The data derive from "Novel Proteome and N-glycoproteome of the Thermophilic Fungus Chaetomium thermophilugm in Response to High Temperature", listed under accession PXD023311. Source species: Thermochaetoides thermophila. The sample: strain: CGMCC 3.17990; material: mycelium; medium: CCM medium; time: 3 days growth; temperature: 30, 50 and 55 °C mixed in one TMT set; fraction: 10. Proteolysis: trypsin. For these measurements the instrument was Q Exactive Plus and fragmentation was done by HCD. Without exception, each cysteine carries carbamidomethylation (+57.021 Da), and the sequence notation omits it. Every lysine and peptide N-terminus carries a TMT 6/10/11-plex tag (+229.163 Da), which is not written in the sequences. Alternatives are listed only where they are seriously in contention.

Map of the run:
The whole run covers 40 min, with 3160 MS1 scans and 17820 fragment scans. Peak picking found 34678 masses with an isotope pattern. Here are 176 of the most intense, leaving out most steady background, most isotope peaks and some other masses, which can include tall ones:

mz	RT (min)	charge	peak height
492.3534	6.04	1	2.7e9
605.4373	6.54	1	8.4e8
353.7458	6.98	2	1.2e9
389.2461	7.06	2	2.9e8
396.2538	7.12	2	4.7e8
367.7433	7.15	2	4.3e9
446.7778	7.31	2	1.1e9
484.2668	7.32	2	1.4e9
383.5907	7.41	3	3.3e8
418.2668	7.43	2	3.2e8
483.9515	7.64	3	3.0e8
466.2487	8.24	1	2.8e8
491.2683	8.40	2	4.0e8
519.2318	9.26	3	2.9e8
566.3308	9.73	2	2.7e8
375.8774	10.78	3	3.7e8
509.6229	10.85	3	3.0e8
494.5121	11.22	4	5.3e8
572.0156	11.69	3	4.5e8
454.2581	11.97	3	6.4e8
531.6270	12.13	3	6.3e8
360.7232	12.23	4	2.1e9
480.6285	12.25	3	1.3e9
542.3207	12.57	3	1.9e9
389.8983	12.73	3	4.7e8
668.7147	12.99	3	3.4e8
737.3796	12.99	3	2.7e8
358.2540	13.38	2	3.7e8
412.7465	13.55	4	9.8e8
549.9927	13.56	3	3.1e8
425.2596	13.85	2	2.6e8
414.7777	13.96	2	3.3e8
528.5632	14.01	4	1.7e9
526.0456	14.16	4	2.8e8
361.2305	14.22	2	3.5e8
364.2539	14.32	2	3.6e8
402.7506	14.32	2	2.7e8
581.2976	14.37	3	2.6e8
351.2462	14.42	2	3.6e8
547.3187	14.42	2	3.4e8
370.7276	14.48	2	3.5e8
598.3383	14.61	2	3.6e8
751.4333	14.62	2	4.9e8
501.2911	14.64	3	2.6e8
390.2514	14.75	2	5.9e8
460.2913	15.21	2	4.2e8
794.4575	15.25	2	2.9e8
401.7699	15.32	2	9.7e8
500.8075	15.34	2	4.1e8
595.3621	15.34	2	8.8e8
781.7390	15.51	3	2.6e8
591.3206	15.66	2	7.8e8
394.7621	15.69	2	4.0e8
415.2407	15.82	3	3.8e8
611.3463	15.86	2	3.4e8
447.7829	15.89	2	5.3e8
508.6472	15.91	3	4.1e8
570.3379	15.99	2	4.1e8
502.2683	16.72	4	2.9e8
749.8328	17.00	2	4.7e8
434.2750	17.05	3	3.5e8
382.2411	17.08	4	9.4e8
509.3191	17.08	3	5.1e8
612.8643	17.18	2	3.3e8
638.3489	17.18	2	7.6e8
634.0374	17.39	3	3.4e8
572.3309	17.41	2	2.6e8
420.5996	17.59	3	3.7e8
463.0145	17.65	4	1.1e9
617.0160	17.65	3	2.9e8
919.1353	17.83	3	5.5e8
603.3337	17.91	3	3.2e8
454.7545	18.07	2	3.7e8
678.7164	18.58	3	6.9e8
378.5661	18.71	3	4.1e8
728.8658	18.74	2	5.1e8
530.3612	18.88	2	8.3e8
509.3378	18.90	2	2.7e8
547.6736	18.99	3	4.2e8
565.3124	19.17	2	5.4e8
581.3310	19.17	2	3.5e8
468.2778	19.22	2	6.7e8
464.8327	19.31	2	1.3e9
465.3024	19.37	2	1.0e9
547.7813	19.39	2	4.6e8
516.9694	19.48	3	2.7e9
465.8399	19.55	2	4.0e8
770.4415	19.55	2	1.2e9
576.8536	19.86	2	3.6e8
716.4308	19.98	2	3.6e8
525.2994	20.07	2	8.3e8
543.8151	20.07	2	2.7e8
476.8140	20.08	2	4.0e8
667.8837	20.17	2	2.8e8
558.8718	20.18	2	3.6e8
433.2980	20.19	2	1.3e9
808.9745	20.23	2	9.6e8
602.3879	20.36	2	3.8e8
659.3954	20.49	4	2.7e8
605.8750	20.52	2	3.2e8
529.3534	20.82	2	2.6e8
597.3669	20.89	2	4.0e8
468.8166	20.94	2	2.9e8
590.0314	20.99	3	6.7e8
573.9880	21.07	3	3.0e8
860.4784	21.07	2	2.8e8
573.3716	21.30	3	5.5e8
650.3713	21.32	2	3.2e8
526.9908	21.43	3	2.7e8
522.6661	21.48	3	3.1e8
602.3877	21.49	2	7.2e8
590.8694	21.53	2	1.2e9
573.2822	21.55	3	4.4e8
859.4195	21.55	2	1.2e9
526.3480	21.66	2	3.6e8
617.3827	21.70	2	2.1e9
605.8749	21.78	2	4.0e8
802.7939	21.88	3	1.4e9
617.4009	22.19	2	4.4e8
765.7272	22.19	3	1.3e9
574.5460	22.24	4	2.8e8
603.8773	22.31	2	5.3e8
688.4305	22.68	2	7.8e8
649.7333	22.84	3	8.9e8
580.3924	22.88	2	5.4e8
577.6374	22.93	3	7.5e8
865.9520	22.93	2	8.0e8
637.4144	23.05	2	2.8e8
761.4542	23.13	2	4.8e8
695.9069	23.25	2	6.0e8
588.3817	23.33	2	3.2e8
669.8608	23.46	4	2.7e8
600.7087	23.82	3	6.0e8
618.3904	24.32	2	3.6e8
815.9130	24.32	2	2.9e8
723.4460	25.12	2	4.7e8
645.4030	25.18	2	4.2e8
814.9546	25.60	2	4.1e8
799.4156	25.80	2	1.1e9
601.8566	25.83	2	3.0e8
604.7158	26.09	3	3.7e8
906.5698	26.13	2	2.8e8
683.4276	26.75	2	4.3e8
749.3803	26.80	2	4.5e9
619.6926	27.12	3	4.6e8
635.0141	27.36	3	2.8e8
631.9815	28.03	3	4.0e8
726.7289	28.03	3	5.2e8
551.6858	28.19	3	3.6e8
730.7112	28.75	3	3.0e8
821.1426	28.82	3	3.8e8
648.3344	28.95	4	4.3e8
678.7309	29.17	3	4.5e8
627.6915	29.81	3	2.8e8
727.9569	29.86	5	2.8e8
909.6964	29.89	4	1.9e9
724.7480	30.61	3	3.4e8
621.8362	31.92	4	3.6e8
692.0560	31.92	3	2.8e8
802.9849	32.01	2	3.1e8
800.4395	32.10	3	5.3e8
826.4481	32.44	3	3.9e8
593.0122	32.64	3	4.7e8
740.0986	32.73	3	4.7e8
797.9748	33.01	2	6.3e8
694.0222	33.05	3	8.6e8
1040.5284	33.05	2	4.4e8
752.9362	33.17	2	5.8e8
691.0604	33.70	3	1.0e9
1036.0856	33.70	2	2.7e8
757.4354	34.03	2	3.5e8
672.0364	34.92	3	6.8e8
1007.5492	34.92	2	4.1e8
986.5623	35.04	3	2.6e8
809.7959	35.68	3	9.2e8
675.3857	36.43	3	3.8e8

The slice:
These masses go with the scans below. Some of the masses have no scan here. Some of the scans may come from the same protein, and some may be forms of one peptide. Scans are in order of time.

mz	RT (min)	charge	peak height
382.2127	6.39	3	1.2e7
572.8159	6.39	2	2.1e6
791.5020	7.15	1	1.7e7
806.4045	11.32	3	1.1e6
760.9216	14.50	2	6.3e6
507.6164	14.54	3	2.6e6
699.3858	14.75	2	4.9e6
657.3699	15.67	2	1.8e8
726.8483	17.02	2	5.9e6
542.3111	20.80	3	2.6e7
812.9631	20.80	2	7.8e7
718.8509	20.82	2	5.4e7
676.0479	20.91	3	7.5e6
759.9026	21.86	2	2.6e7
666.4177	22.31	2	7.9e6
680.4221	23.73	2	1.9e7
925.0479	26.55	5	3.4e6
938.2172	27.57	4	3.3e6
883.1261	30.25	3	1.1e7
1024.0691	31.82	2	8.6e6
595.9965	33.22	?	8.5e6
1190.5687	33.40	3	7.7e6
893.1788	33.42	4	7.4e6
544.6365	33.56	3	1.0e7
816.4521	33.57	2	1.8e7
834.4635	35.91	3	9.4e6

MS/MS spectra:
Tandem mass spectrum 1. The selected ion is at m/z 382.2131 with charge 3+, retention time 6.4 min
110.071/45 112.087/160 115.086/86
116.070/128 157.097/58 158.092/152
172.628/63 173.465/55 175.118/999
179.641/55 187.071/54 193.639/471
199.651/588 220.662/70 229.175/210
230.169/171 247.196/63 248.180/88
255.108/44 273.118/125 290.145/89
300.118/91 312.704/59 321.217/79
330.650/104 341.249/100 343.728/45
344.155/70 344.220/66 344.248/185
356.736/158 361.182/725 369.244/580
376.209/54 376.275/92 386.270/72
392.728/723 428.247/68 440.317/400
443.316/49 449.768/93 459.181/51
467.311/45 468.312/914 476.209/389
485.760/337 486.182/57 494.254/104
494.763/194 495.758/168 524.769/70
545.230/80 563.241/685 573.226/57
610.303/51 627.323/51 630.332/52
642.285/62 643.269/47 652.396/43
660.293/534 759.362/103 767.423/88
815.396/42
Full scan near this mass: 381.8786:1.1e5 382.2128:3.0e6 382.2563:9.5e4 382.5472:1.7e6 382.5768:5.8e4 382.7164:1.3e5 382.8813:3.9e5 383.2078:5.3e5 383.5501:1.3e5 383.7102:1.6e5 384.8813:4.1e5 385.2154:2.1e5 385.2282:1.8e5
What each peak is: 175.118 -> y1; 290.145 -> y2; 361.182 -> y3; 476.209 -> y4; 563.241 -> y5; 660.293 -> y6; 330.650 -> y6(2+); 759.362 -> y7; 386.270 -> b1; 193.639 -> b1(2+); 392.728 -> b5(2+); 428.247 -> b6(2+); 485.760 -> b7(2+); 158.092 -> y1-NH3; 273.118 -> y2-NH3; 344.155 -> y3-NH3; 459.181 -> y4-NH3; 545.230 -> y5-H2O; 642.285 -> y6-H2O; 643.269 -> y6-NH3; 468.312 -> b2-NH3; 652.396 -> b4-NH3; 767.423 -> b5-NH3; 376.209 -> precursor-H2O(3+); 187.071 -> internal DA; 300.118 -> internal PSD; 486.182 -> internal PSDAD; 112.087 -> Imm-R-NH3; 230.169 -> whole tag
Leading candidate: RVPSDADR
Confidence: 99%

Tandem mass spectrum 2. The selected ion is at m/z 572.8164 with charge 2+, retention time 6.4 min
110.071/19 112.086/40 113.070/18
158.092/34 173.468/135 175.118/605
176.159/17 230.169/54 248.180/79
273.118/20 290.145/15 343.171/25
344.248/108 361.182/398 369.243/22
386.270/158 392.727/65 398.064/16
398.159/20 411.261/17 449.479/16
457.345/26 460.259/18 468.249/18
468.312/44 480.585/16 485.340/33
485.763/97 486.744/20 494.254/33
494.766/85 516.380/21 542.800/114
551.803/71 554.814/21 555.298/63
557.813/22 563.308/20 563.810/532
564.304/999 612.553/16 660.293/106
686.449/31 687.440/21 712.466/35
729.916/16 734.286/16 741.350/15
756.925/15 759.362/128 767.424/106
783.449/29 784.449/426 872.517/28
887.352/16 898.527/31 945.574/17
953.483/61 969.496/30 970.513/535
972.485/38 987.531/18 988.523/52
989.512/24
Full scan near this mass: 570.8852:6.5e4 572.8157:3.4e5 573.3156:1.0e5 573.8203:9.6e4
The same neutral mass as scan 1, in a different charge state and at about the same time. The peaks in common include that scan's b1, b5(2+), b7(2+), y1, y2, y3, y6 and y7.
What each peak is: 175.118 -> y1; 290.145 -> y2; 361.182 -> y3; 660.293 -> y6; 759.362 -> y7; 386.270 -> b1; 485.340 -> b2; 784.449 -> b5; 392.727 -> b5(2+); 970.513 -> b7; 485.763 -> b7(2+); 158.092 -> y1-NH3; 273.118 -> y2-NH3; 343.171 -> y3-H2O; 741.350 -> y7-H2O; 468.312 -> b2-NH3; 767.424 -> b5-NH3; 953.483 -> b7-NH3; 457.345 -> a2; 563.810 -> precursor-H2O(2+); 564.304 -> precursor-NH3(2+); 112.086 -> Imm-R-NH3; 230.169 -> whole tag
Leading candidate: RVPSDADR
Confidence: 95%

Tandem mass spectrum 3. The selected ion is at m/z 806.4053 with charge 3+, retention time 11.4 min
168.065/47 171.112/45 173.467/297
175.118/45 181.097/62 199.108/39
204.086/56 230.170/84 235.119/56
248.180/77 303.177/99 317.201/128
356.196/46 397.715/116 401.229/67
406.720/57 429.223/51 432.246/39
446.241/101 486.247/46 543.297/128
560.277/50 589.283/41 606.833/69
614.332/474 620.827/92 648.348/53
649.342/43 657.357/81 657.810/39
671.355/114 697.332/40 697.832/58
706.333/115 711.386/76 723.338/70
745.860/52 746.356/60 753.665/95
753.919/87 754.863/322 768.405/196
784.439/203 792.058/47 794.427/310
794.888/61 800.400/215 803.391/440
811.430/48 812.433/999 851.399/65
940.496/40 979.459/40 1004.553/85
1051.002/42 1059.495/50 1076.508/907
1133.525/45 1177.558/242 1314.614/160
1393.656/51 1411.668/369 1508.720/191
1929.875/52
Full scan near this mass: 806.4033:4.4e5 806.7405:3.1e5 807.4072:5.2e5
What each peak is: 175.118 -> y1; 303.177 -> y2; 560.277 -> y5; 723.338 -> y6; 851.399 -> y7; 979.459 -> y8; 1076.508 -> y9; 1177.558 -> y10; 589.283 -> y10(2+); 1314.614 -> y11; 657.810 -> y11(2+); 1411.668 -> y12; 706.333 -> y12(2+); 1508.720 -> y13; 754.863 -> y13(2+); 803.391 -> y14(2+); 1051.002 -> y19(2+); 317.201 -> b1; 543.297 -> b3; 614.332 -> b4; 711.386 -> b5; 812.433 -> b6; 620.827 -> b10(2+); 671.355 -> b11(2+); 1393.656 -> y12-H2O; 697.332 -> y12-H2O(2+); 745.860 -> y13-H2O(2+); 746.356 -> y13-NH3(2+); 794.427 -> b6-H2O; 784.439 -> a6; 800.400 -> precursor-H2O(3+); 171.112 -> internal PT-CO; 181.097 -> internal PT-H2O; 199.108 -> internal PT; 235.119 -> internal PH; 429.223 -> internal PPPH; 230.170 -> whole tag; 697.832 -> y12-H2O(2+) isotope
Leading candidate: SPEAPTPPPHTPQQYGAEQR
Confidence: 99%

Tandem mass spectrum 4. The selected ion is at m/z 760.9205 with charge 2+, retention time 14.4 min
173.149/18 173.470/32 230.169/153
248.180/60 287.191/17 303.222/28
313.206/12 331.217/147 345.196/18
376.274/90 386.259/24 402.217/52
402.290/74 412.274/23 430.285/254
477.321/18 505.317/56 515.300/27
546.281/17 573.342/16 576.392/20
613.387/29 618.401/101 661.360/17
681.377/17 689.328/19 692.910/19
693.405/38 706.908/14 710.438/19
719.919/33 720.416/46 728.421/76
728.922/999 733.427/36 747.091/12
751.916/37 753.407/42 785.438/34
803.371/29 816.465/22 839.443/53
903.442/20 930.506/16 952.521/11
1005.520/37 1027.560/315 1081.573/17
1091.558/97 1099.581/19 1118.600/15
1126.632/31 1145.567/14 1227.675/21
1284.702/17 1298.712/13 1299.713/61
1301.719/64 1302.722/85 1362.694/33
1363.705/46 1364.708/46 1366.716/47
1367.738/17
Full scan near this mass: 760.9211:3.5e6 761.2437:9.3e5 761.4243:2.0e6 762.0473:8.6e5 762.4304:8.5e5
What each peak is: 376.274 -> y1; 505.317 -> y2; 618.401 -> y3; 733.427 -> y4; 1091.558 -> y7; 546.281 -> y7(2+); 331.217 -> b1; 430.285 -> b2; 903.442 -> b6; 1145.567 -> b8; 816.465 -> y5-CH4SO; 930.506 -> y6-CH4SO; 1027.560 -> y7-CH4SO; 1126.632 -> y8-CH4SO; 412.274 -> b2-H2O; 839.443 -> b6-CH4SO; 952.521 -> b7-CH4SO; 1081.573 -> b8-CH4SO; 303.222 -> a1; 402.290 -> a2; 728.922 -> precursor-CH4SO(2+); 751.916 -> precursor-H2O(2+); 230.169 -> whole tag
Leading candidate: TVPNM(ox)DIEK
Confidence: 99%

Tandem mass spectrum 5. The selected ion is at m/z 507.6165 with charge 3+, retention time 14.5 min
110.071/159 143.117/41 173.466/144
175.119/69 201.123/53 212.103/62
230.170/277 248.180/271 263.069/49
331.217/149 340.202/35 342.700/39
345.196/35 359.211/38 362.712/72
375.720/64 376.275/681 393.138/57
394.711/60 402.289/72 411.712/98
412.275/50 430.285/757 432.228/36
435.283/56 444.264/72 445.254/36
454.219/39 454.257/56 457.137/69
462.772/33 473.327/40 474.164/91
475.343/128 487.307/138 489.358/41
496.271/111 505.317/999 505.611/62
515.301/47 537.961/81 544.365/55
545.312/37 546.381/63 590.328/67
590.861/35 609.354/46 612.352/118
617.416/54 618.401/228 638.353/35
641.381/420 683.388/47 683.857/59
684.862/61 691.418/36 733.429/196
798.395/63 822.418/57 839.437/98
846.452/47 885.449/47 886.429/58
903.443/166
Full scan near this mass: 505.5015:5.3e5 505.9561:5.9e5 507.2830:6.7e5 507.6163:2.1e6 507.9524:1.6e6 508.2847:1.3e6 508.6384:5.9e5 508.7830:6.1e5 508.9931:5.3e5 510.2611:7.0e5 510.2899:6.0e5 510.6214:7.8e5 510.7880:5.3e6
The same neutral mass as scan 4, in a different charge state and at about the same time. The peaks in common include scan 4's b1, b2, b6, y1, y2, y3 and y4.
What each peak is: 376.275 -> y1; 505.317 -> y2; 618.401 -> y3; 733.429 -> y4; 331.217 -> b1; 430.285 -> b2; 641.381 -> b4; 903.443 -> b6; 487.307 -> y2-H2O; 412.275 -> b2-H2O; 402.289 -> a2; 212.103 -> internal PN; 263.069 -> internal M(ox)D; 474.164 -> internal PNM(ox)D; 230.170 -> whole tag
Leading candidate: TVPNM(ox)DIEK
Confidence: 99%

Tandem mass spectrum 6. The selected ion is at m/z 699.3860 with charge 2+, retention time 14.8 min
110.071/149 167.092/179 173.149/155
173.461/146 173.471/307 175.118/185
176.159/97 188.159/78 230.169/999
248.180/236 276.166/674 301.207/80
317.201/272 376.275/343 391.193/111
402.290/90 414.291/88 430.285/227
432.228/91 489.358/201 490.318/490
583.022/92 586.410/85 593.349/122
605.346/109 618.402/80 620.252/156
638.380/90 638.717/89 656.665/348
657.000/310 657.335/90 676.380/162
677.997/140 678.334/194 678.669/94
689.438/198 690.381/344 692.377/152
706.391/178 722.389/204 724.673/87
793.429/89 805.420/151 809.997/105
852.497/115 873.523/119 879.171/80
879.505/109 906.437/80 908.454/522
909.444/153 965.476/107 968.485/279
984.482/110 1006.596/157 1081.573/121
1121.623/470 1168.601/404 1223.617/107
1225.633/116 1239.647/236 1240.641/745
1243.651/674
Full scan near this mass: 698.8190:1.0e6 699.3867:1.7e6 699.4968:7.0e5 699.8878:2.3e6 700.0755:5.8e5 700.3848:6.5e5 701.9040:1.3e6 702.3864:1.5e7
What each peak is: 376.275 -> y1; 706.391 -> y5; 984.482 -> y7; 301.207 -> b1; 414.291 -> b2; 692.377 -> b4; 690.381 -> precursor-H2O(2+); 230.169 -> whole tag
Leading candidate: AIYDGGESK
Confidence: 35%

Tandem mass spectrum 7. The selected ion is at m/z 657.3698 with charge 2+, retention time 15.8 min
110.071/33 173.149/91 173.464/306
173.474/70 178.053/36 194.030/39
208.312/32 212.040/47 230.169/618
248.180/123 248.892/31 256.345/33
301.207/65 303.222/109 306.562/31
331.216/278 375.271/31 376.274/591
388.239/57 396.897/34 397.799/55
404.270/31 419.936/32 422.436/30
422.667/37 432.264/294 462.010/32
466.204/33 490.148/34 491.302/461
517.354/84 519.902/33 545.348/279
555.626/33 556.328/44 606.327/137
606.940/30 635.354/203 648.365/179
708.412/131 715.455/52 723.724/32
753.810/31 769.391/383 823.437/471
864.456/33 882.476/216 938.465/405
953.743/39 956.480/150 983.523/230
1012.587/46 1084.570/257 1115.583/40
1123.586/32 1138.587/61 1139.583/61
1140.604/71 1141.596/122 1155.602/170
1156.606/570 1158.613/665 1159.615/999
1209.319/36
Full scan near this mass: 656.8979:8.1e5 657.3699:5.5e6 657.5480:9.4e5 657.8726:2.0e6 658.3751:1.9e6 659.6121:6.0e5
What each peak is: 376.274 -> y1; 491.302 -> y2; 606.327 -> y3; 769.391 -> y4; 882.476 -> y5; 983.523 -> y6; 331.216 -> b1; 432.264 -> b2; 545.348 -> b3; 708.412 -> b4; 823.437 -> b5; 938.465 -> b6; 303.222 -> a1; 404.270 -> a2; 517.354 -> a3; 648.365 -> precursor-H2O(2+); 230.169 -> whole tag
Leading candidate: TTIYDDK
Confidence: 99%

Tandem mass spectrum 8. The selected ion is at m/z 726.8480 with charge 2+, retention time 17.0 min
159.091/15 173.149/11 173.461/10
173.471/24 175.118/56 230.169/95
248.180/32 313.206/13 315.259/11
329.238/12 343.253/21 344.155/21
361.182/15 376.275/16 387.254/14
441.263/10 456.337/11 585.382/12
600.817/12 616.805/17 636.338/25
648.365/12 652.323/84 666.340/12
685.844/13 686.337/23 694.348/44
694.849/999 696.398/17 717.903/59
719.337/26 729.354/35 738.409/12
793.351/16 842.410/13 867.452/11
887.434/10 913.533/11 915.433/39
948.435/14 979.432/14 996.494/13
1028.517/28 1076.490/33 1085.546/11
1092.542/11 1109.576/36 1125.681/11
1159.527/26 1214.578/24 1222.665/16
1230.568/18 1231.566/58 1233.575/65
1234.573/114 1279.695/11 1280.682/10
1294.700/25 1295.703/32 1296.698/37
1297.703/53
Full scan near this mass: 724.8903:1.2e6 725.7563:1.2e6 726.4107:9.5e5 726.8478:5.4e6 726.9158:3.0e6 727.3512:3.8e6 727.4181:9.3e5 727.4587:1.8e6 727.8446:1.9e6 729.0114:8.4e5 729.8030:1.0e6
What each peak is: 175.118 -> y1; 361.182 -> y3; 948.435 -> y7; 1076.490 -> y8; 793.351 -> b4; 979.432 -> b5; 344.155 -> y3-NH3; 441.263 -> b2-CH4SO; 729.354 -> b4-CH4SO; 915.433 -> b5-CH4SO; 1028.517 -> b6-CH4SO; 1214.578 -> b8-CH4SO; 694.849 -> precursor-CH4SO(2+); 159.091 -> Imm-W; 230.169 -> whole tag
Leading candidate: M(ox)QCQWLGER
Confidence: 90%

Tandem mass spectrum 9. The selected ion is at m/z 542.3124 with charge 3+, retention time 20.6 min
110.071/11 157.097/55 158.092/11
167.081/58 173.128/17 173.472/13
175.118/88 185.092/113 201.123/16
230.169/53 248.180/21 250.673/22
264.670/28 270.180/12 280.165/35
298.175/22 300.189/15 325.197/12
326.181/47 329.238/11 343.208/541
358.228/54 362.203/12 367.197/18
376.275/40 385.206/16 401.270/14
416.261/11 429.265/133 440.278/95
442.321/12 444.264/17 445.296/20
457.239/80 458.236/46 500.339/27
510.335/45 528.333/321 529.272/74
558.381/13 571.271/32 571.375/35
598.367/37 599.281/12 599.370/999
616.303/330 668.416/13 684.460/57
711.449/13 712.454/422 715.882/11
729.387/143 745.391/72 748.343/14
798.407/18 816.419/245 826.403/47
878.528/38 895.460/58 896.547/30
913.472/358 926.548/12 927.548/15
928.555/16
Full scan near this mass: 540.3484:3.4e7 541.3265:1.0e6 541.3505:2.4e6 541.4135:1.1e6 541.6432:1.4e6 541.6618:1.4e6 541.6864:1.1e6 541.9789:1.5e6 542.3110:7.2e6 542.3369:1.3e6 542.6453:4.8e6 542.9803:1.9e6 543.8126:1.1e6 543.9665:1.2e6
What each peak is: 175.118 -> y1; 343.208 -> y3; 458.236 -> y4; 529.272 -> y5; 616.303 -> y6; 729.387 -> y7; 816.419 -> y8; 913.472 -> y9; 457.239 -> y9(2+); 358.228 -> b1; 429.265 -> b2; 528.333 -> b3; 599.370 -> b4; 712.454 -> b5; 158.092 -> y1-NH3; 325.197 -> y3-H2O; 326.181 -> y3-NH3; 599.281 -> y6-NH3; 798.407 -> y8-H2O; 895.460 -> y9-H2O; 878.528 -> b7-H2O; 401.270 -> a2; 500.339 -> a3; 571.375 -> a4; 684.460 -> a5; 157.097 -> internal PS-CO; 167.081 -> internal PS-H2O; 173.128 -> internal SI-CO; 185.092 -> internal PS; 201.123 -> internal SI; 280.165 -> internal IPS-H2O; 298.175 -> internal IPS; 385.206 -> internal PSIS; 571.271 -> internal PSISAD; 230.169 -> whole tag
Leading candidate: QAVAIPSISADPAR
Confidence: 99%

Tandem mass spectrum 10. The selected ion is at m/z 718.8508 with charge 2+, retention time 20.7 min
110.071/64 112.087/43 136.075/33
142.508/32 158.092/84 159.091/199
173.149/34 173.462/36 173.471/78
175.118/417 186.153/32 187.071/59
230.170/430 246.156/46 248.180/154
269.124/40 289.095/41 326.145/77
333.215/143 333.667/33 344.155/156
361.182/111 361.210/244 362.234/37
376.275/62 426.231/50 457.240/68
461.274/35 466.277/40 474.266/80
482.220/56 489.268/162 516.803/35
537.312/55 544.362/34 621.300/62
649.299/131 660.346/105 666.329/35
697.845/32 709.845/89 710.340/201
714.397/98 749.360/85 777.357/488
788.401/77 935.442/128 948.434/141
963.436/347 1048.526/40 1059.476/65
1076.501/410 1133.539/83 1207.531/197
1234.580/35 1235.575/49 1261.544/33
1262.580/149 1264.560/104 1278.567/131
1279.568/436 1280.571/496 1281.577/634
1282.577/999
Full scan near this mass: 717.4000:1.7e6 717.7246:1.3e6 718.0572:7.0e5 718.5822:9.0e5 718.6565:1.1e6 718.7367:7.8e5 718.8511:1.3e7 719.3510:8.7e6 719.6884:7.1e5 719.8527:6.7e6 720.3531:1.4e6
Compared with scan 8, this peptide measures about 15.99 Da lighter. The peaks in common include that scan's y1, y3 and y7. Shifted by that mass: that scan's b4 to 777.357, b5 to 963.436.
What each peak is: 175.118 -> y1; 361.182 -> y3; 474.266 -> y4; 660.346 -> y5; 788.401 -> y6; 948.434 -> y7; 361.210 -> b1; 489.268 -> b2; 649.299 -> b3; 777.357 -> b4; 963.436 -> b5; 1133.539 -> b7; 1262.580 -> b8; 158.092 -> y1-NH3; 344.155 -> y3-NH3; 457.240 -> y4-NH3; 333.215 -> a1; 461.274 -> a2; 621.300 -> a3; 749.360 -> a4; 935.442 -> a5; 1234.580 -> a8; 709.845 -> precursor-H2O(2+); 710.340 -> precursor-NH3(2+); 187.071 -> internal GE; 289.095 -> internal QC; 112.087 -> Imm-R-NH3; 159.091 -> Imm-W; 230.170 -> whole tag; 1235.575 -> a8 isotope
Leading candidate: MQCQWLGER
Confidence: 99%

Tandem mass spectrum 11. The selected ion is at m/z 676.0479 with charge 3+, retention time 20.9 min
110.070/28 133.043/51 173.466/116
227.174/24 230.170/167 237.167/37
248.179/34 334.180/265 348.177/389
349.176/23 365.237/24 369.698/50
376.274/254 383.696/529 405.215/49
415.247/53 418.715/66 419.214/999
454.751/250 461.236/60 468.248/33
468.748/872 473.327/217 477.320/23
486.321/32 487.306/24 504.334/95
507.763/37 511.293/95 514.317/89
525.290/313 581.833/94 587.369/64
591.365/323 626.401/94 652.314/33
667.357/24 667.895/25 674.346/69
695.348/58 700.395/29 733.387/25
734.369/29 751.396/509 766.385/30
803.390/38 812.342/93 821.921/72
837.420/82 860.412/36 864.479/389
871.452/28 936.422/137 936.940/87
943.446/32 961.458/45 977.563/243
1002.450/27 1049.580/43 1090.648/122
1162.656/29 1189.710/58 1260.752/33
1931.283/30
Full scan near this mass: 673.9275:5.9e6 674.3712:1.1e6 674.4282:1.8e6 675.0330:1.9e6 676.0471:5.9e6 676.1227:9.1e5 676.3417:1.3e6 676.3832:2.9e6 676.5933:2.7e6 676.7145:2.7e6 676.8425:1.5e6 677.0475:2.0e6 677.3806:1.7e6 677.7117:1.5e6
What each peak is: 376.274 -> y1; 504.334 -> y2; 591.365 -> y3; 751.396 -> y4; 864.479 -> y5; 977.563 -> y6; 1090.648 -> y7; 1189.710 -> y8; 1260.752 -> y9; 461.236 -> b2; 695.348 -> b4; 348.177 -> b4(2+); 766.385 -> b5; 383.696 -> b5(2+); 837.420 -> b6; 419.214 -> b6(2+); 468.748 -> b7(2+); 1049.580 -> b8; 525.290 -> b8(2+); 1162.656 -> b9; 581.833 -> b9(2+); 486.321 -> y2-H2O; 487.306 -> y2-NH3; 733.387 -> y4-H2O; 734.369 -> y4-NH3; 667.357 -> a4; 227.174 -> internal IL; 110.070 -> Imm-H; 133.043 -> Imm-C(cam); 230.170 -> whole tag
Leading candidate: ACPHAAVILLCSQK
Confidence: 99%

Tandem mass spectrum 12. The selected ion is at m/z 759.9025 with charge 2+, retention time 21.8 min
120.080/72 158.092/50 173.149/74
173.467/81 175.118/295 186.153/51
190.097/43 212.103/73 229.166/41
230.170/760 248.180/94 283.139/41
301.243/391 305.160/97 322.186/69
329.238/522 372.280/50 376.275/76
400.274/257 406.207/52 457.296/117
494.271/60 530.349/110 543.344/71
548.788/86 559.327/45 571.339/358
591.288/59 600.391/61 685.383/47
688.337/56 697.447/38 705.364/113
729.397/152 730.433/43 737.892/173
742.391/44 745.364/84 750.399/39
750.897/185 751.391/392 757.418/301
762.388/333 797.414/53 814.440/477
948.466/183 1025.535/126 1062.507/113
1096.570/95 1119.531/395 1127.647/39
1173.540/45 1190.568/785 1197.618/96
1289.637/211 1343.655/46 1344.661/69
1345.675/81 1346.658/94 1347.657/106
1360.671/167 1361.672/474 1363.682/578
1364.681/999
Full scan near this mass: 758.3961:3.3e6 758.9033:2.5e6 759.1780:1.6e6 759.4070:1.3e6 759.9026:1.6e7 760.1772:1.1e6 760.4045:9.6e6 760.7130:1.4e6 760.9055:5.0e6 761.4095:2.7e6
What each peak is: 175.118 -> y1; 322.186 -> y2; 494.271 -> y4; 705.364 -> y6; 762.388 -> y7; 948.466 -> y8; 1062.507 -> y9; 1119.531 -> y10; 1190.568 -> y11; 329.238 -> b1; 400.274 -> b2; 457.296 -> b3; 571.339 -> b4; 757.418 -> b5; 814.440 -> b6; 1025.535 -> b8; 1096.570 -> b9; 1197.618 -> b10; 158.092 -> y1-NH3; 305.160 -> y2-NH3; 406.207 -> y3-NH3; 591.288 -> y5-NH3; 688.337 -> y6-NH3; 745.364 -> y7-NH3; 1173.540 -> y11-NH3; 797.414 -> b6-NH3; 301.243 -> a1; 372.280 -> a2; 543.344 -> a4; 750.897 -> precursor-H2O(2+); 751.391 -> precursor-NH3(2+); 212.103 -> internal PN; 283.139 -> internal PNA; 120.080 -> Imm-F; 230.170 -> whole tag
Leading candidate: VAGNWGPNATFR
Confidence: 99%

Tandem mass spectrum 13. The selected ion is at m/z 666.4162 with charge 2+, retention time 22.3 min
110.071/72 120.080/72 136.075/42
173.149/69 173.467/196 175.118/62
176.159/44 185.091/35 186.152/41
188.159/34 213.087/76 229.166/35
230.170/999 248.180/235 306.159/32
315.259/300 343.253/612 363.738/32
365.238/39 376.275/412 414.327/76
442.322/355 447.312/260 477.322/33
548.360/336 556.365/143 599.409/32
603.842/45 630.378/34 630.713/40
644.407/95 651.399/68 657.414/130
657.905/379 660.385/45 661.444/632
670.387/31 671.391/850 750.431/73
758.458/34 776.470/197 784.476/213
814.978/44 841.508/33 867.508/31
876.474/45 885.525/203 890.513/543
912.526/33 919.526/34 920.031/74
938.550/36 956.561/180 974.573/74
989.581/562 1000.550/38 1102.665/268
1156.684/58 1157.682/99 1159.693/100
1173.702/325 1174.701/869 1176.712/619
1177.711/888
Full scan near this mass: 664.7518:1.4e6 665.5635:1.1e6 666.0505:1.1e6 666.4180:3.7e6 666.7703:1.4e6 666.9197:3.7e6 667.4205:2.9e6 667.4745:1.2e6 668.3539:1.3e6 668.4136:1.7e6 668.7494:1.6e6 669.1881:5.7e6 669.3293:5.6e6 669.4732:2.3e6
What each peak is: 376.275 -> y1; 447.312 -> y2; 548.360 -> y3; 661.444 -> y4; 776.470 -> y5; 890.513 -> y6; 989.581 -> y7; 343.253 -> b1; 442.322 -> b2; 556.365 -> b3; 671.391 -> b4; 784.476 -> b5; 885.525 -> b6; 956.561 -> b7; 758.458 -> y5-H2O; 867.508 -> b6-H2O; 938.550 -> b7-H2O; 315.259 -> a1; 414.327 -> a2; 657.414 -> precursor-H2O(2+); 657.905 -> precursor-NH3(2+); 230.170 -> whole tag
Leading candidate: LVNDLTAK
Confidence: 99%

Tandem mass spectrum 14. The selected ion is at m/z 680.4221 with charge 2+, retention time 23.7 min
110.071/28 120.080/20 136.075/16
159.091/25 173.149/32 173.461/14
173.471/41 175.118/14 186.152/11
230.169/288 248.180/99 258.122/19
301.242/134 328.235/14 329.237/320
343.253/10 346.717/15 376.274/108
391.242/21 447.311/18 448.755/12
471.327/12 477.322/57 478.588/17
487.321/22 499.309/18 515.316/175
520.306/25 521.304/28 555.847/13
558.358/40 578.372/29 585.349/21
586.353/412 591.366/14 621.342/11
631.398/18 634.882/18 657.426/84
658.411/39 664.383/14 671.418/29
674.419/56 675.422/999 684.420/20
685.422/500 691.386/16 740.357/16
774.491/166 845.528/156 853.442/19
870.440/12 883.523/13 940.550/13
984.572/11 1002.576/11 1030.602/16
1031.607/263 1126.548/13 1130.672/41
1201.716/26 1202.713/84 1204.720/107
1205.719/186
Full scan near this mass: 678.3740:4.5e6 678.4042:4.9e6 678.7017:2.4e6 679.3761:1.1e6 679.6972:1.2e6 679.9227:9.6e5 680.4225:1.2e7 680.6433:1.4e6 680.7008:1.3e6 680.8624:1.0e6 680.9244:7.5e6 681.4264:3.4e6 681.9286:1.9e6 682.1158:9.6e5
What each peak is: 376.274 -> y1; 477.322 -> y2; 578.372 -> y3; 675.422 -> y4; 774.491 -> y5; 845.528 -> y6; 1031.607 -> y7; 329.237 -> b1; 515.316 -> b2; 586.353 -> b3; 685.422 -> b4; 883.523 -> b6; 984.572 -> b7; 301.242 -> a1; 487.321 -> a2; 558.358 -> a3; 657.426 -> a4; 671.418 -> precursor-H2O(2+); 258.122 -> internal WA; 159.091 -> Imm-W; 230.169 -> whole tag
Leading candidate: VWAVPTTK
Confidence: 99%

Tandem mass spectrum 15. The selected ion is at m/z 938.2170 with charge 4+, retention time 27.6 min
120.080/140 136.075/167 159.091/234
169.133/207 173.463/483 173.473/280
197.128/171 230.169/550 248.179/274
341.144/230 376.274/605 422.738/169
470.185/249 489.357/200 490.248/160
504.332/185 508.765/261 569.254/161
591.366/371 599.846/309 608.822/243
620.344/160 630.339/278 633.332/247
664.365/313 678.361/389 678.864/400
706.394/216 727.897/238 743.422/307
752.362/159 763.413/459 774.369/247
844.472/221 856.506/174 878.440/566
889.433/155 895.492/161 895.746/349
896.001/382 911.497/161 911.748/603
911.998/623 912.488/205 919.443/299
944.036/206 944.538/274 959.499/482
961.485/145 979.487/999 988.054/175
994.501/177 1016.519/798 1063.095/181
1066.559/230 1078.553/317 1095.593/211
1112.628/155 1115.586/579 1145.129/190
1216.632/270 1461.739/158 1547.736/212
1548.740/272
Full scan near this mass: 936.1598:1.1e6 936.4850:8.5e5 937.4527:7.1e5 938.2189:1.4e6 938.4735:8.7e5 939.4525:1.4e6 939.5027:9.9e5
What each peak is: 376.274 -> y1; 504.332 -> y2; 591.366 -> y3; 706.394 -> y4; 763.413 -> y5; 878.440 -> y6; 979.487 -> y7; 490.248 -> y7(2+); 1078.553 -> y8; 1547.736 -> y12; 774.369 -> y12(2+); 630.339 -> b4; 743.422 -> b5; 844.472 -> b6; 959.499 -> b7; 1016.519 -> b8; 1115.586 -> b9; 1216.632 -> b10; 1461.739 -> b13; 961.485 -> y7-H2O; 169.133 -> internal PV-CO; 197.128 -> internal PV; 341.144 -> internal PDQ; 470.185 -> internal PDQE; 569.254 -> internal PDQEV; 159.091 -> Imm-W; 230.169 -> whole tag; 1548.740 -> y12 isotope
Leading candidate: QTGNLTDGVTSTGPVWSSLAPDQEVTN(deam)GDSQK at M+1
Confidence: 90%

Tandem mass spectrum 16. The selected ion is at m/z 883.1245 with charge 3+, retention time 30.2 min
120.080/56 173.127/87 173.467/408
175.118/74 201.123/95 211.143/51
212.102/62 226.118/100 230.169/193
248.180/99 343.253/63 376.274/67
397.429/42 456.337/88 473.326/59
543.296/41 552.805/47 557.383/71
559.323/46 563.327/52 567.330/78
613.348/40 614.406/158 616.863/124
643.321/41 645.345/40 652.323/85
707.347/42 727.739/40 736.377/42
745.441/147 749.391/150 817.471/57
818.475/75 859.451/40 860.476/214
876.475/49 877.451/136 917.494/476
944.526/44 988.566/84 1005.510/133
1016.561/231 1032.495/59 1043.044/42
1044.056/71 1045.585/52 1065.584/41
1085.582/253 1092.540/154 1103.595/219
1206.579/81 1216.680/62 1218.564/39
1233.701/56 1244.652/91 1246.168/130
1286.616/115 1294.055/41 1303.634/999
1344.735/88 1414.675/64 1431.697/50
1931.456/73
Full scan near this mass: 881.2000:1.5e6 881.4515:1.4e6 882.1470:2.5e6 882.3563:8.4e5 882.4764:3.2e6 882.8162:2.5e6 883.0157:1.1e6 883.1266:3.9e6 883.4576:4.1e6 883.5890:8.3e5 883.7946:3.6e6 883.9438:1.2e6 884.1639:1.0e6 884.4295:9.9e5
What each peak is: 175.118 -> y1; 563.327 -> y5; 749.391 -> y7; 877.451 -> y8; 1005.510 -> y10; 1092.540 -> y11; 1206.579 -> y12; 1303.634 -> y13; 652.323 -> y13(2+); 1431.697 -> y14; 343.253 -> b1; 456.337 -> b2; 557.383 -> b3; 614.406 -> b4; 745.441 -> b5; 860.476 -> b6; 917.494 -> b7; 1016.561 -> b8; 1103.595 -> b9; 1216.680 -> b10; 1344.735 -> b11; 1286.616 -> y13-NH3; 643.321 -> y13-H2O(2+); 1414.675 -> y14-NH3; 707.347 -> y14-H2O(2+); 1085.582 -> b9-H2O; 988.566 -> a8; 173.127 -> internal SL-CO; 201.123 -> internal SL; 212.102 -> internal PN; 226.118 -> internal QP; 120.080 -> Imm-F; 230.169 -> whole tag
Leading candidate: IITGMDGVSLQPNSGAQGEFAGLR
Confidence: 99%

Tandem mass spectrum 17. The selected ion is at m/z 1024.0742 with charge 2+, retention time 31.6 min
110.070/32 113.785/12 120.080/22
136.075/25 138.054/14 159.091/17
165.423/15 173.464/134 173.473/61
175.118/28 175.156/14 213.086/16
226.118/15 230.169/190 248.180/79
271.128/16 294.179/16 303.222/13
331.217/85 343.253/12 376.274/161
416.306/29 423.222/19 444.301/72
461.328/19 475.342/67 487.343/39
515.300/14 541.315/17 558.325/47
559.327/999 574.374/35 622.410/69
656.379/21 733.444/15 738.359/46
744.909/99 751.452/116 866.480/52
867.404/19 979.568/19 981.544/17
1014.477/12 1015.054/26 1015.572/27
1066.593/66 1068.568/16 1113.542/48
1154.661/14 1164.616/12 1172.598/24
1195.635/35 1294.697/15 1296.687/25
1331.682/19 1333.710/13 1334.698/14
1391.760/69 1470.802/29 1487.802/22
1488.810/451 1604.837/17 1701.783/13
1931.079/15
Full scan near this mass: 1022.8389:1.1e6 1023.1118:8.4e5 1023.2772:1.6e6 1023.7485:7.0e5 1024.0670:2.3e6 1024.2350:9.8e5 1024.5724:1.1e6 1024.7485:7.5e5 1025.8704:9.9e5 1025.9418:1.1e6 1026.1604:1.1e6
What each peak is: 376.274 -> y1; 475.342 -> y2; 622.410 -> y3; 751.452 -> y4; 866.480 -> y5; 979.568 -> y6; 1066.593 -> y7; 1195.635 -> y8; 1294.697 -> y9; 1391.760 -> y10; 1488.810 -> y11; 744.909 -> y11(2+); 331.217 -> b1; 444.301 -> b2; 559.327 -> b3; 656.379 -> b4; 981.544 -> b7; 1068.568 -> b8; 1296.687 -> b10; 733.444 -> y4-H2O; 1470.802 -> y11-H2O; 541.315 -> b3-H2O; 303.222 -> a1; 416.306 -> a2; 1015.054 -> precursor-H2O(2+); 213.086 -> internal DP; 294.179 -> internal PPV; 423.222 -> internal LDPP; 120.080 -> Imm-F; 230.169 -> whole tag
Leading candidate: TLDPPVESLDEFVK
Confidence: 99%

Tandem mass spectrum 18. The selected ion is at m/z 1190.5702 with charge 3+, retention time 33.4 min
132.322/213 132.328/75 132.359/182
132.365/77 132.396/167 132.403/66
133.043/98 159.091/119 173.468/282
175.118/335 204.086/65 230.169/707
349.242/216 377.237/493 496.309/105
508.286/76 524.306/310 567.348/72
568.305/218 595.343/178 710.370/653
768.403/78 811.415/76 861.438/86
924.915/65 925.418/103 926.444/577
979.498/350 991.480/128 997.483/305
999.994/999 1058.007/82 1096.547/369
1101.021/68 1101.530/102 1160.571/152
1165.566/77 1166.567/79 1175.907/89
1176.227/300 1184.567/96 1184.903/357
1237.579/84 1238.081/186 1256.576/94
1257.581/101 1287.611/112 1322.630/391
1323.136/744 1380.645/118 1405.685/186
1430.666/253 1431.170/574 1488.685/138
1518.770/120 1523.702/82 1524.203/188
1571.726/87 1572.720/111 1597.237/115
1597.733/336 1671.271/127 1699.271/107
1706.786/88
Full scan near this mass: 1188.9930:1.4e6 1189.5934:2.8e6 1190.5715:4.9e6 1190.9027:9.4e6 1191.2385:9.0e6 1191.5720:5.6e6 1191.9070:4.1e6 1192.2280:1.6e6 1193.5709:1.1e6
What each peak is: 175.118 -> y1; 508.286 -> y4; 979.498 -> y8; 568.305 -> y9(2+); 768.403 -> y13(2+); 861.438 -> y14(2+); 999.994 -> y16(2+); 1101.021 -> y18(2+); 1237.579 -> y20(2+); 1322.630 -> y22(2+); 1430.666 -> y24(2+); 1523.702 -> y26(2+); 1597.237 -> y27(2+); 377.237 -> b1; 524.306 -> b2; 595.343 -> b3; 710.370 -> b4; 811.415 -> b5; 926.444 -> b6; 997.483 -> b7; 1096.547 -> b8; 1256.576 -> b9; 1571.726 -> b12; 1405.685 -> y12-NH3; 1518.770 -> y13-NH3; 991.480 -> y16-NH3(2+); 349.242 -> a1; 496.309 -> a2; 567.348 -> a3; 1184.567 -> precursor-H2O(3+); 1184.903 -> precursor-NH3(3+); 133.043 -> Imm-C(cam); 159.091 -> Imm-W; 230.169 -> whole tag; 1101.530 -> y18(2+) isotope; 1238.081 -> y20(2+) isotope; 1257.581 -> b9 isotope; 1323.136 -> y22(2+) isotope; 1431.170 -> y24(2+) isotope; 1524.203 -> y26(2+) isotope; 1572.720 -> b12 isotope; 1597.733 -> y27(2+) isotope
Leading candidate: FFADTDAVCISDNYWLGTERPCLTYGLR
Confidence: 99%

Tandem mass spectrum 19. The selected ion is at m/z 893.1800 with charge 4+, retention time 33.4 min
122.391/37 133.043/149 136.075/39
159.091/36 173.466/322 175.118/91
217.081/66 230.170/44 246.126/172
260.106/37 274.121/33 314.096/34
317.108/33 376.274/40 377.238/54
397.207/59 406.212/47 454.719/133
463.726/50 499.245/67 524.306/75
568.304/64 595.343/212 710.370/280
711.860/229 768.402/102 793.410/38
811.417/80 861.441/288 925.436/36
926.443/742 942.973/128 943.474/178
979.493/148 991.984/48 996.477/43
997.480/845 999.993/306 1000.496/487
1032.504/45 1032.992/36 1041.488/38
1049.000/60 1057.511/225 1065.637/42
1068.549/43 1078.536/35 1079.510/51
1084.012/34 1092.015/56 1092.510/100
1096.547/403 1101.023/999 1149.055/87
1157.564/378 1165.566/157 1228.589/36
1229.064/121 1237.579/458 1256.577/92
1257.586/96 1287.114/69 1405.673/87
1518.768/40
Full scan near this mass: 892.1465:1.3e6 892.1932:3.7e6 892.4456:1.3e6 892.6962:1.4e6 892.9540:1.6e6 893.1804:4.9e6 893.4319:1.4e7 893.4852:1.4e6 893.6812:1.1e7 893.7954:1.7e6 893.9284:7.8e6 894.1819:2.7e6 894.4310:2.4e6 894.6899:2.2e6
Same neutral mass as scan 18, in a different charge state and at about the same time. Recurring here: that scan's y1, y8, y9(2+), y13(2+), y14(2+), y16(2+), y18(2+) and y20(2+).
What each peak is: 175.118 -> y1; 979.493 -> y8; 568.304 -> y9(2+); 711.860 -> y12(2+); 768.402 -> y13(2+); 861.441 -> y14(2+); 942.973 -> y15(2+); 999.993 -> y16(2+); 1057.511 -> y17(2+); 1101.023 -> y18(2+); 1157.564 -> y19(2+); 1237.579 -> y20(2+); 1287.114 -> y21(2+); 377.238 -> b1; 524.306 -> b2; 595.343 -> b3; 710.370 -> b4; 811.417 -> b5; 926.443 -> b6; 997.480 -> b7; 1096.547 -> b8; 1256.577 -> b9; 1405.673 -> y12-NH3; 1518.768 -> y13-NH3; 1049.000 -> y17-NH3(2+); 1092.015 -> y18-H2O(2+); 1092.510 -> y18-NH3(2+); 1149.055 -> y19-NH3(2+); 1229.064 -> y20-NH3(2+); 793.410 -> b5-H2O; 1078.536 -> b8-H2O; 1068.549 -> a8; 1228.589 -> a9; 217.081 -> internal DT; 246.126 -> internal CI-CO; 260.106 -> internal VC; 274.121 -> internal CI; 317.108 -> internal SDN; 133.043 -> Imm-C(cam); 136.075 -> Imm-Y; 159.091 -> Imm-W; 230.170 -> whole tag; 943.474 -> y15(2+) isotope; 1000.496 -> y16(2+) isotope; 1257.586 -> b9 isotope
Leading candidate: FFADTDAVCISDNYWLGTERPCLTYGLR
Confidence: 99%

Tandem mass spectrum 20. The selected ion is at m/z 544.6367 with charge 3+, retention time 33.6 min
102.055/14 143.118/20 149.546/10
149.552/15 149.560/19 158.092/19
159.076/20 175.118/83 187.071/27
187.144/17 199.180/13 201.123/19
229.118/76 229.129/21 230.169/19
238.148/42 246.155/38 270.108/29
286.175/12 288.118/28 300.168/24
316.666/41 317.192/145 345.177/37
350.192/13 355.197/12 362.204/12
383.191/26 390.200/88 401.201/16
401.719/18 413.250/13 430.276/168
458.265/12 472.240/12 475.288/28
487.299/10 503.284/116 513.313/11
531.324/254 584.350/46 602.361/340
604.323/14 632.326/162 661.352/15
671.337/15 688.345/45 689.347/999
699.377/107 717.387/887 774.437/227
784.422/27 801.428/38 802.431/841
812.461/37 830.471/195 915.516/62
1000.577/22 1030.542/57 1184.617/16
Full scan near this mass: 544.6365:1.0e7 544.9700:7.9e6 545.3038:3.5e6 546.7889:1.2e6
What each peak is: 175.118 -> y1; 246.155 -> y2; 317.192 -> y3; 430.276 -> y4; 531.324 -> y5; 602.361 -> y6; 717.387 -> y7; 830.471 -> y8; 1000.577 -> y10; 390.200 -> b1; 503.284 -> b2; 632.326 -> b3; 689.347 -> b4; 802.431 -> b5; 915.516 -> b6; 1030.542 -> b7; 158.092 -> y1-NH3; 229.129 -> y2-NH3; 300.168 -> y3-NH3; 413.250 -> y4-NH3; 513.313 -> y5-H2O; 584.350 -> y6-H2O; 699.377 -> y7-H2O; 350.192 -> y7-H2O(2+); 812.461 -> y8-H2O; 671.337 -> b4-H2O; 784.422 -> b5-H2O; 1184.617 -> b9-H2O; 362.204 -> a1; 475.288 -> a2; 661.352 -> a4; 774.437 -> a5; 159.076 -> internal EG-CO; 187.071 -> internal EG; 201.123 -> internal ID-CO; 229.118 -> internal ID; 270.108 -> internal DAT-H2O; 286.175 -> internal ATL; 288.118 -> internal DAT; 401.201 -> internal IDAT; 102.055 -> Imm-E; 230.169 -> whole tag
Leading candidate: CIEGLIDATLAAR
Confidence: 99%

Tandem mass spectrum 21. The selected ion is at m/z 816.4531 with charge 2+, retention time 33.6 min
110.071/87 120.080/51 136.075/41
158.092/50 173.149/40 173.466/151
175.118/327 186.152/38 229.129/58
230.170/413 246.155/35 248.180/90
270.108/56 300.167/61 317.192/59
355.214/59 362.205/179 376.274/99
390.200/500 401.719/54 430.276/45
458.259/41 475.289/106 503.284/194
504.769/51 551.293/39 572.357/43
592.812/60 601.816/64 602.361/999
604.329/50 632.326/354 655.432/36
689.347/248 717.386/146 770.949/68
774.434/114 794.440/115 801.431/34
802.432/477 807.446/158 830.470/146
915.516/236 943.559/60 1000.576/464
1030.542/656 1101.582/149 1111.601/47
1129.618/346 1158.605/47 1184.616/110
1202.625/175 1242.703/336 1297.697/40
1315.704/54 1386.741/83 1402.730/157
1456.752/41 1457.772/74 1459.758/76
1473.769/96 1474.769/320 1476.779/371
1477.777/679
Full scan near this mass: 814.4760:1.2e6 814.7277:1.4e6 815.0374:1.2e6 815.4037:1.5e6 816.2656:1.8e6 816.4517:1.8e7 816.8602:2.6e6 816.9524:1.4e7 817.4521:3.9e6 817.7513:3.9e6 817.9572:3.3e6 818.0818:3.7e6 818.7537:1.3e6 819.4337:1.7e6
Same neutral mass as scan 20, at another charge and at about the same time. Recurring here: that scan's y1, y2, y3, y4, y6, y7, y8 and y10.
What each peak is: 175.118 -> y1; 246.155 -> y2; 317.192 -> y3; 430.276 -> y4; 602.361 -> y6; 717.386 -> y7; 830.470 -> y8; 943.559 -> y9; 1000.576 -> y10; 1129.618 -> y11; 1242.703 -> y12; 390.200 -> b1; 503.284 -> b2; 632.326 -> b3; 689.347 -> b4; 802.432 -> b5; 915.516 -> b6; 1030.542 -> b7; 1101.582 -> b8; 1202.625 -> b9; 1315.704 -> b10; 1386.741 -> b11; 1457.772 -> b12; 158.092 -> y1-NH3; 229.129 -> y2-NH3; 300.167 -> y3-NH3; 1111.601 -> y11-H2O; 1184.616 -> b9-H2O; 1297.697 -> b10-H2O; 362.205 -> a1; 475.289 -> a2; 604.329 -> a3; 774.434 -> a5; 807.446 -> precursor-H2O(2+); 230.170 -> whole tag
Leading candidate: CIEGLIDATLAAR
Confidence: 99%

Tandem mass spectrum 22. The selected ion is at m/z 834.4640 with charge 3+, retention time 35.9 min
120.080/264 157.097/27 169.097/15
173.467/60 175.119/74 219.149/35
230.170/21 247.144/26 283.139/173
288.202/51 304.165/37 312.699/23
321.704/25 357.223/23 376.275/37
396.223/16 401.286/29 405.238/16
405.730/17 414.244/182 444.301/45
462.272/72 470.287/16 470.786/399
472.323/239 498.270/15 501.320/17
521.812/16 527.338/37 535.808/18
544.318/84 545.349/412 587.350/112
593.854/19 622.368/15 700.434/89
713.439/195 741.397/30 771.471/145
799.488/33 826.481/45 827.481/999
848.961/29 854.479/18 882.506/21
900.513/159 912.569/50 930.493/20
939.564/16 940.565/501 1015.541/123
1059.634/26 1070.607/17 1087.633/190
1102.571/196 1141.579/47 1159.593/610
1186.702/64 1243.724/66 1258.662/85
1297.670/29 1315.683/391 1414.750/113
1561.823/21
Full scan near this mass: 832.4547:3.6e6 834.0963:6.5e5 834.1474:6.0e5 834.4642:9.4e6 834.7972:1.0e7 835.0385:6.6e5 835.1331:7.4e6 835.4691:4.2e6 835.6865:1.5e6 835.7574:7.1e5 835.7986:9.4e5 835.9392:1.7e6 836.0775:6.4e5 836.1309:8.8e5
What each peak is: 175.119 -> y1; 288.202 -> y2; 401.286 -> y3; 472.323 -> y4; 587.350 -> y5; 700.434 -> y6; 771.471 -> y7; 900.513 -> y8; 1015.541 -> y9; 1102.571 -> y10; 1159.593 -> y11; 1258.662 -> y12; 1315.683 -> y13; 1414.750 -> y14; 1561.823 -> y15; 930.493 -> y18(2+); 444.301 -> b2; 545.349 -> b3; 713.439 -> b5; 827.481 -> b6; 940.565 -> b7; 1087.633 -> b8; 1186.702 -> b9; 1243.724 -> b10; 882.506 -> y8-H2O; 1141.579 -> y11-H2O; 1297.670 -> y13-H2O; 527.338 -> b3-H2O; 1070.607 -> b8-NH3; 799.488 -> a6; 912.569 -> a7; 1059.634 -> a8; 157.097 -> internal VG; 169.097 -> internal PA; 219.149 -> internal FV-CO; 247.144 -> internal FV; 283.139 -> internal PAN; 304.165 -> internal FVG; 396.223 -> internal PANL; 120.080 -> Imm-F; 230.170 -> whole tag
Leading candidate: TLTPANLFVGVGSDEAIDALLR
Confidence: 99%

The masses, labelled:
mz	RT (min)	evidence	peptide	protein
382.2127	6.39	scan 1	RVPSDADR	Putative RNA-binding protein (G0S271)
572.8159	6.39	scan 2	RVPSDADR	Putative RNA-binding protein (G0S271)
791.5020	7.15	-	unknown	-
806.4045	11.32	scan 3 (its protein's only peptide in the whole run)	SPEAPTPPPHTPQQYGAEQR	Putative chitin synthase regulatory factor (G0SEU1) (rests on one peptide)
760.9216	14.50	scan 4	TVPNM(ox)DIEK	Glutamate carboxypeptidase-like protein (G0S9Y6)
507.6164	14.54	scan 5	TVPNM(ox)DIEK	Glutamate carboxypeptidase-like protein (G0S9Y6)
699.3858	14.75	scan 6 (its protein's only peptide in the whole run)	AIYDGGESK (only a guess)	Putative GTPase activating protein (G0S059), if the peptide is right (rests on one peptide)
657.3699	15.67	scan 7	TTIYDDK	Glutamate carboxypeptidase-like protein (G0S9Y6)
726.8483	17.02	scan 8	M(ox)QCQWLGER	UDP-galactopyranose mutase-like protein (G0RZF1)
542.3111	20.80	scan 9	QAVAIPSISADPAR	Glutamate carboxypeptidase-like protein (G0S9Y6)
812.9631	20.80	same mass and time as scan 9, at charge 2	QAVAIPSISADPAR	Glutamate carboxypeptidase-like protein (G0S9Y6)
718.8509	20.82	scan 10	MQCQWLGER	UDP-galactopyranose mutase-like protein (G0RZF1)
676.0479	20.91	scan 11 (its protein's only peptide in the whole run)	ACPHAAVILLCSQK	Putative very-long-chain protein (G0SA02) (rests on one peptide)
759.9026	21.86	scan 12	VAGNWGPNATFR	UDP-galactopyranose mutase-like protein (G0RZF1)
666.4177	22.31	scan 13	LVNDLTAK	Putative RNA-binding protein (G0S271)
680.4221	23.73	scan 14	VWAVPTTK	UDP-galactopyranose mutase-like protein (G0RZF1)
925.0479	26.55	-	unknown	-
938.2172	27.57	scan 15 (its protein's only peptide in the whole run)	QTGNLTDGVTSTGPVWSSLAPDQEVTN(deam)GDSQK at M+1	Superoxide dismutase 1 copper chaperone (G0SFM6) (rests on one peptide)
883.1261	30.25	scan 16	IITGMDGVSLQPNSGAQGEFAGLR	Glycine cleavage system P protein (G0S0R1)
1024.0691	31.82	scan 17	TLDPPVESLDEFVK	Glycine cleavage system P protein (G0S0R1)
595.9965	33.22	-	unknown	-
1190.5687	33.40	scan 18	FFADTDAVCISDNYWLGTERPCLTYGLR	Glutamate carboxypeptidase-like protein (G0S9Y6)
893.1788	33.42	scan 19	FFADTDAVCISDNYWLGTERPCLTYGLR	Glutamate carboxypeptidase-like protein (G0S9Y6)
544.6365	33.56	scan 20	CIEGLIDATLAAR	UDP-galactopyranose mutase-like protein (G0RZF1)
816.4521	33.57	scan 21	CIEGLIDATLAAR	UDP-galactopyranose mutase-like protein (G0RZF1)
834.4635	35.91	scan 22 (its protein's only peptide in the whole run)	TLTPANLFVGVGSDEAIDALLR	histidinol-phosphate transaminase (G0S8M0) (rests on one peptide)

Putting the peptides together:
- Scans 1, 2 and 13: 2 peptides of Putative RNA-binding protein (CTHT_0016200, G0S271, Chaetomium thermophilum). These scans cover residues 379-386 and 733-740 of its 1028 residues.
- Scans 4, 5, 7, 9, 18 and 19: 4 peptides of Glutamate carboxypeptidase-like protein (CTHT_0040340, G0S9Y6, Chaetomium thermophilum). These scans cover residues 110-123, 268-295, 379-385 and 428-436 of its 560 residues.
- Scans 8, 10, 12, 14, 20 and 21: 4 peptides of UDP-galactopyranose mutase-like protein (CTHT_0002740, G0RZF1, Chaetomium thermophilum). These scans cover residues 119-131, 164-180 and 198-209 of its 515 residues.
- Scans 16 and 17: 2 peptides of Glycine cleavage system P protein (CTHT_0010930, G0S0R1, Chaetomium thermophilum). These scans cover residues 98-111 and 672-695 of its 1079 residues.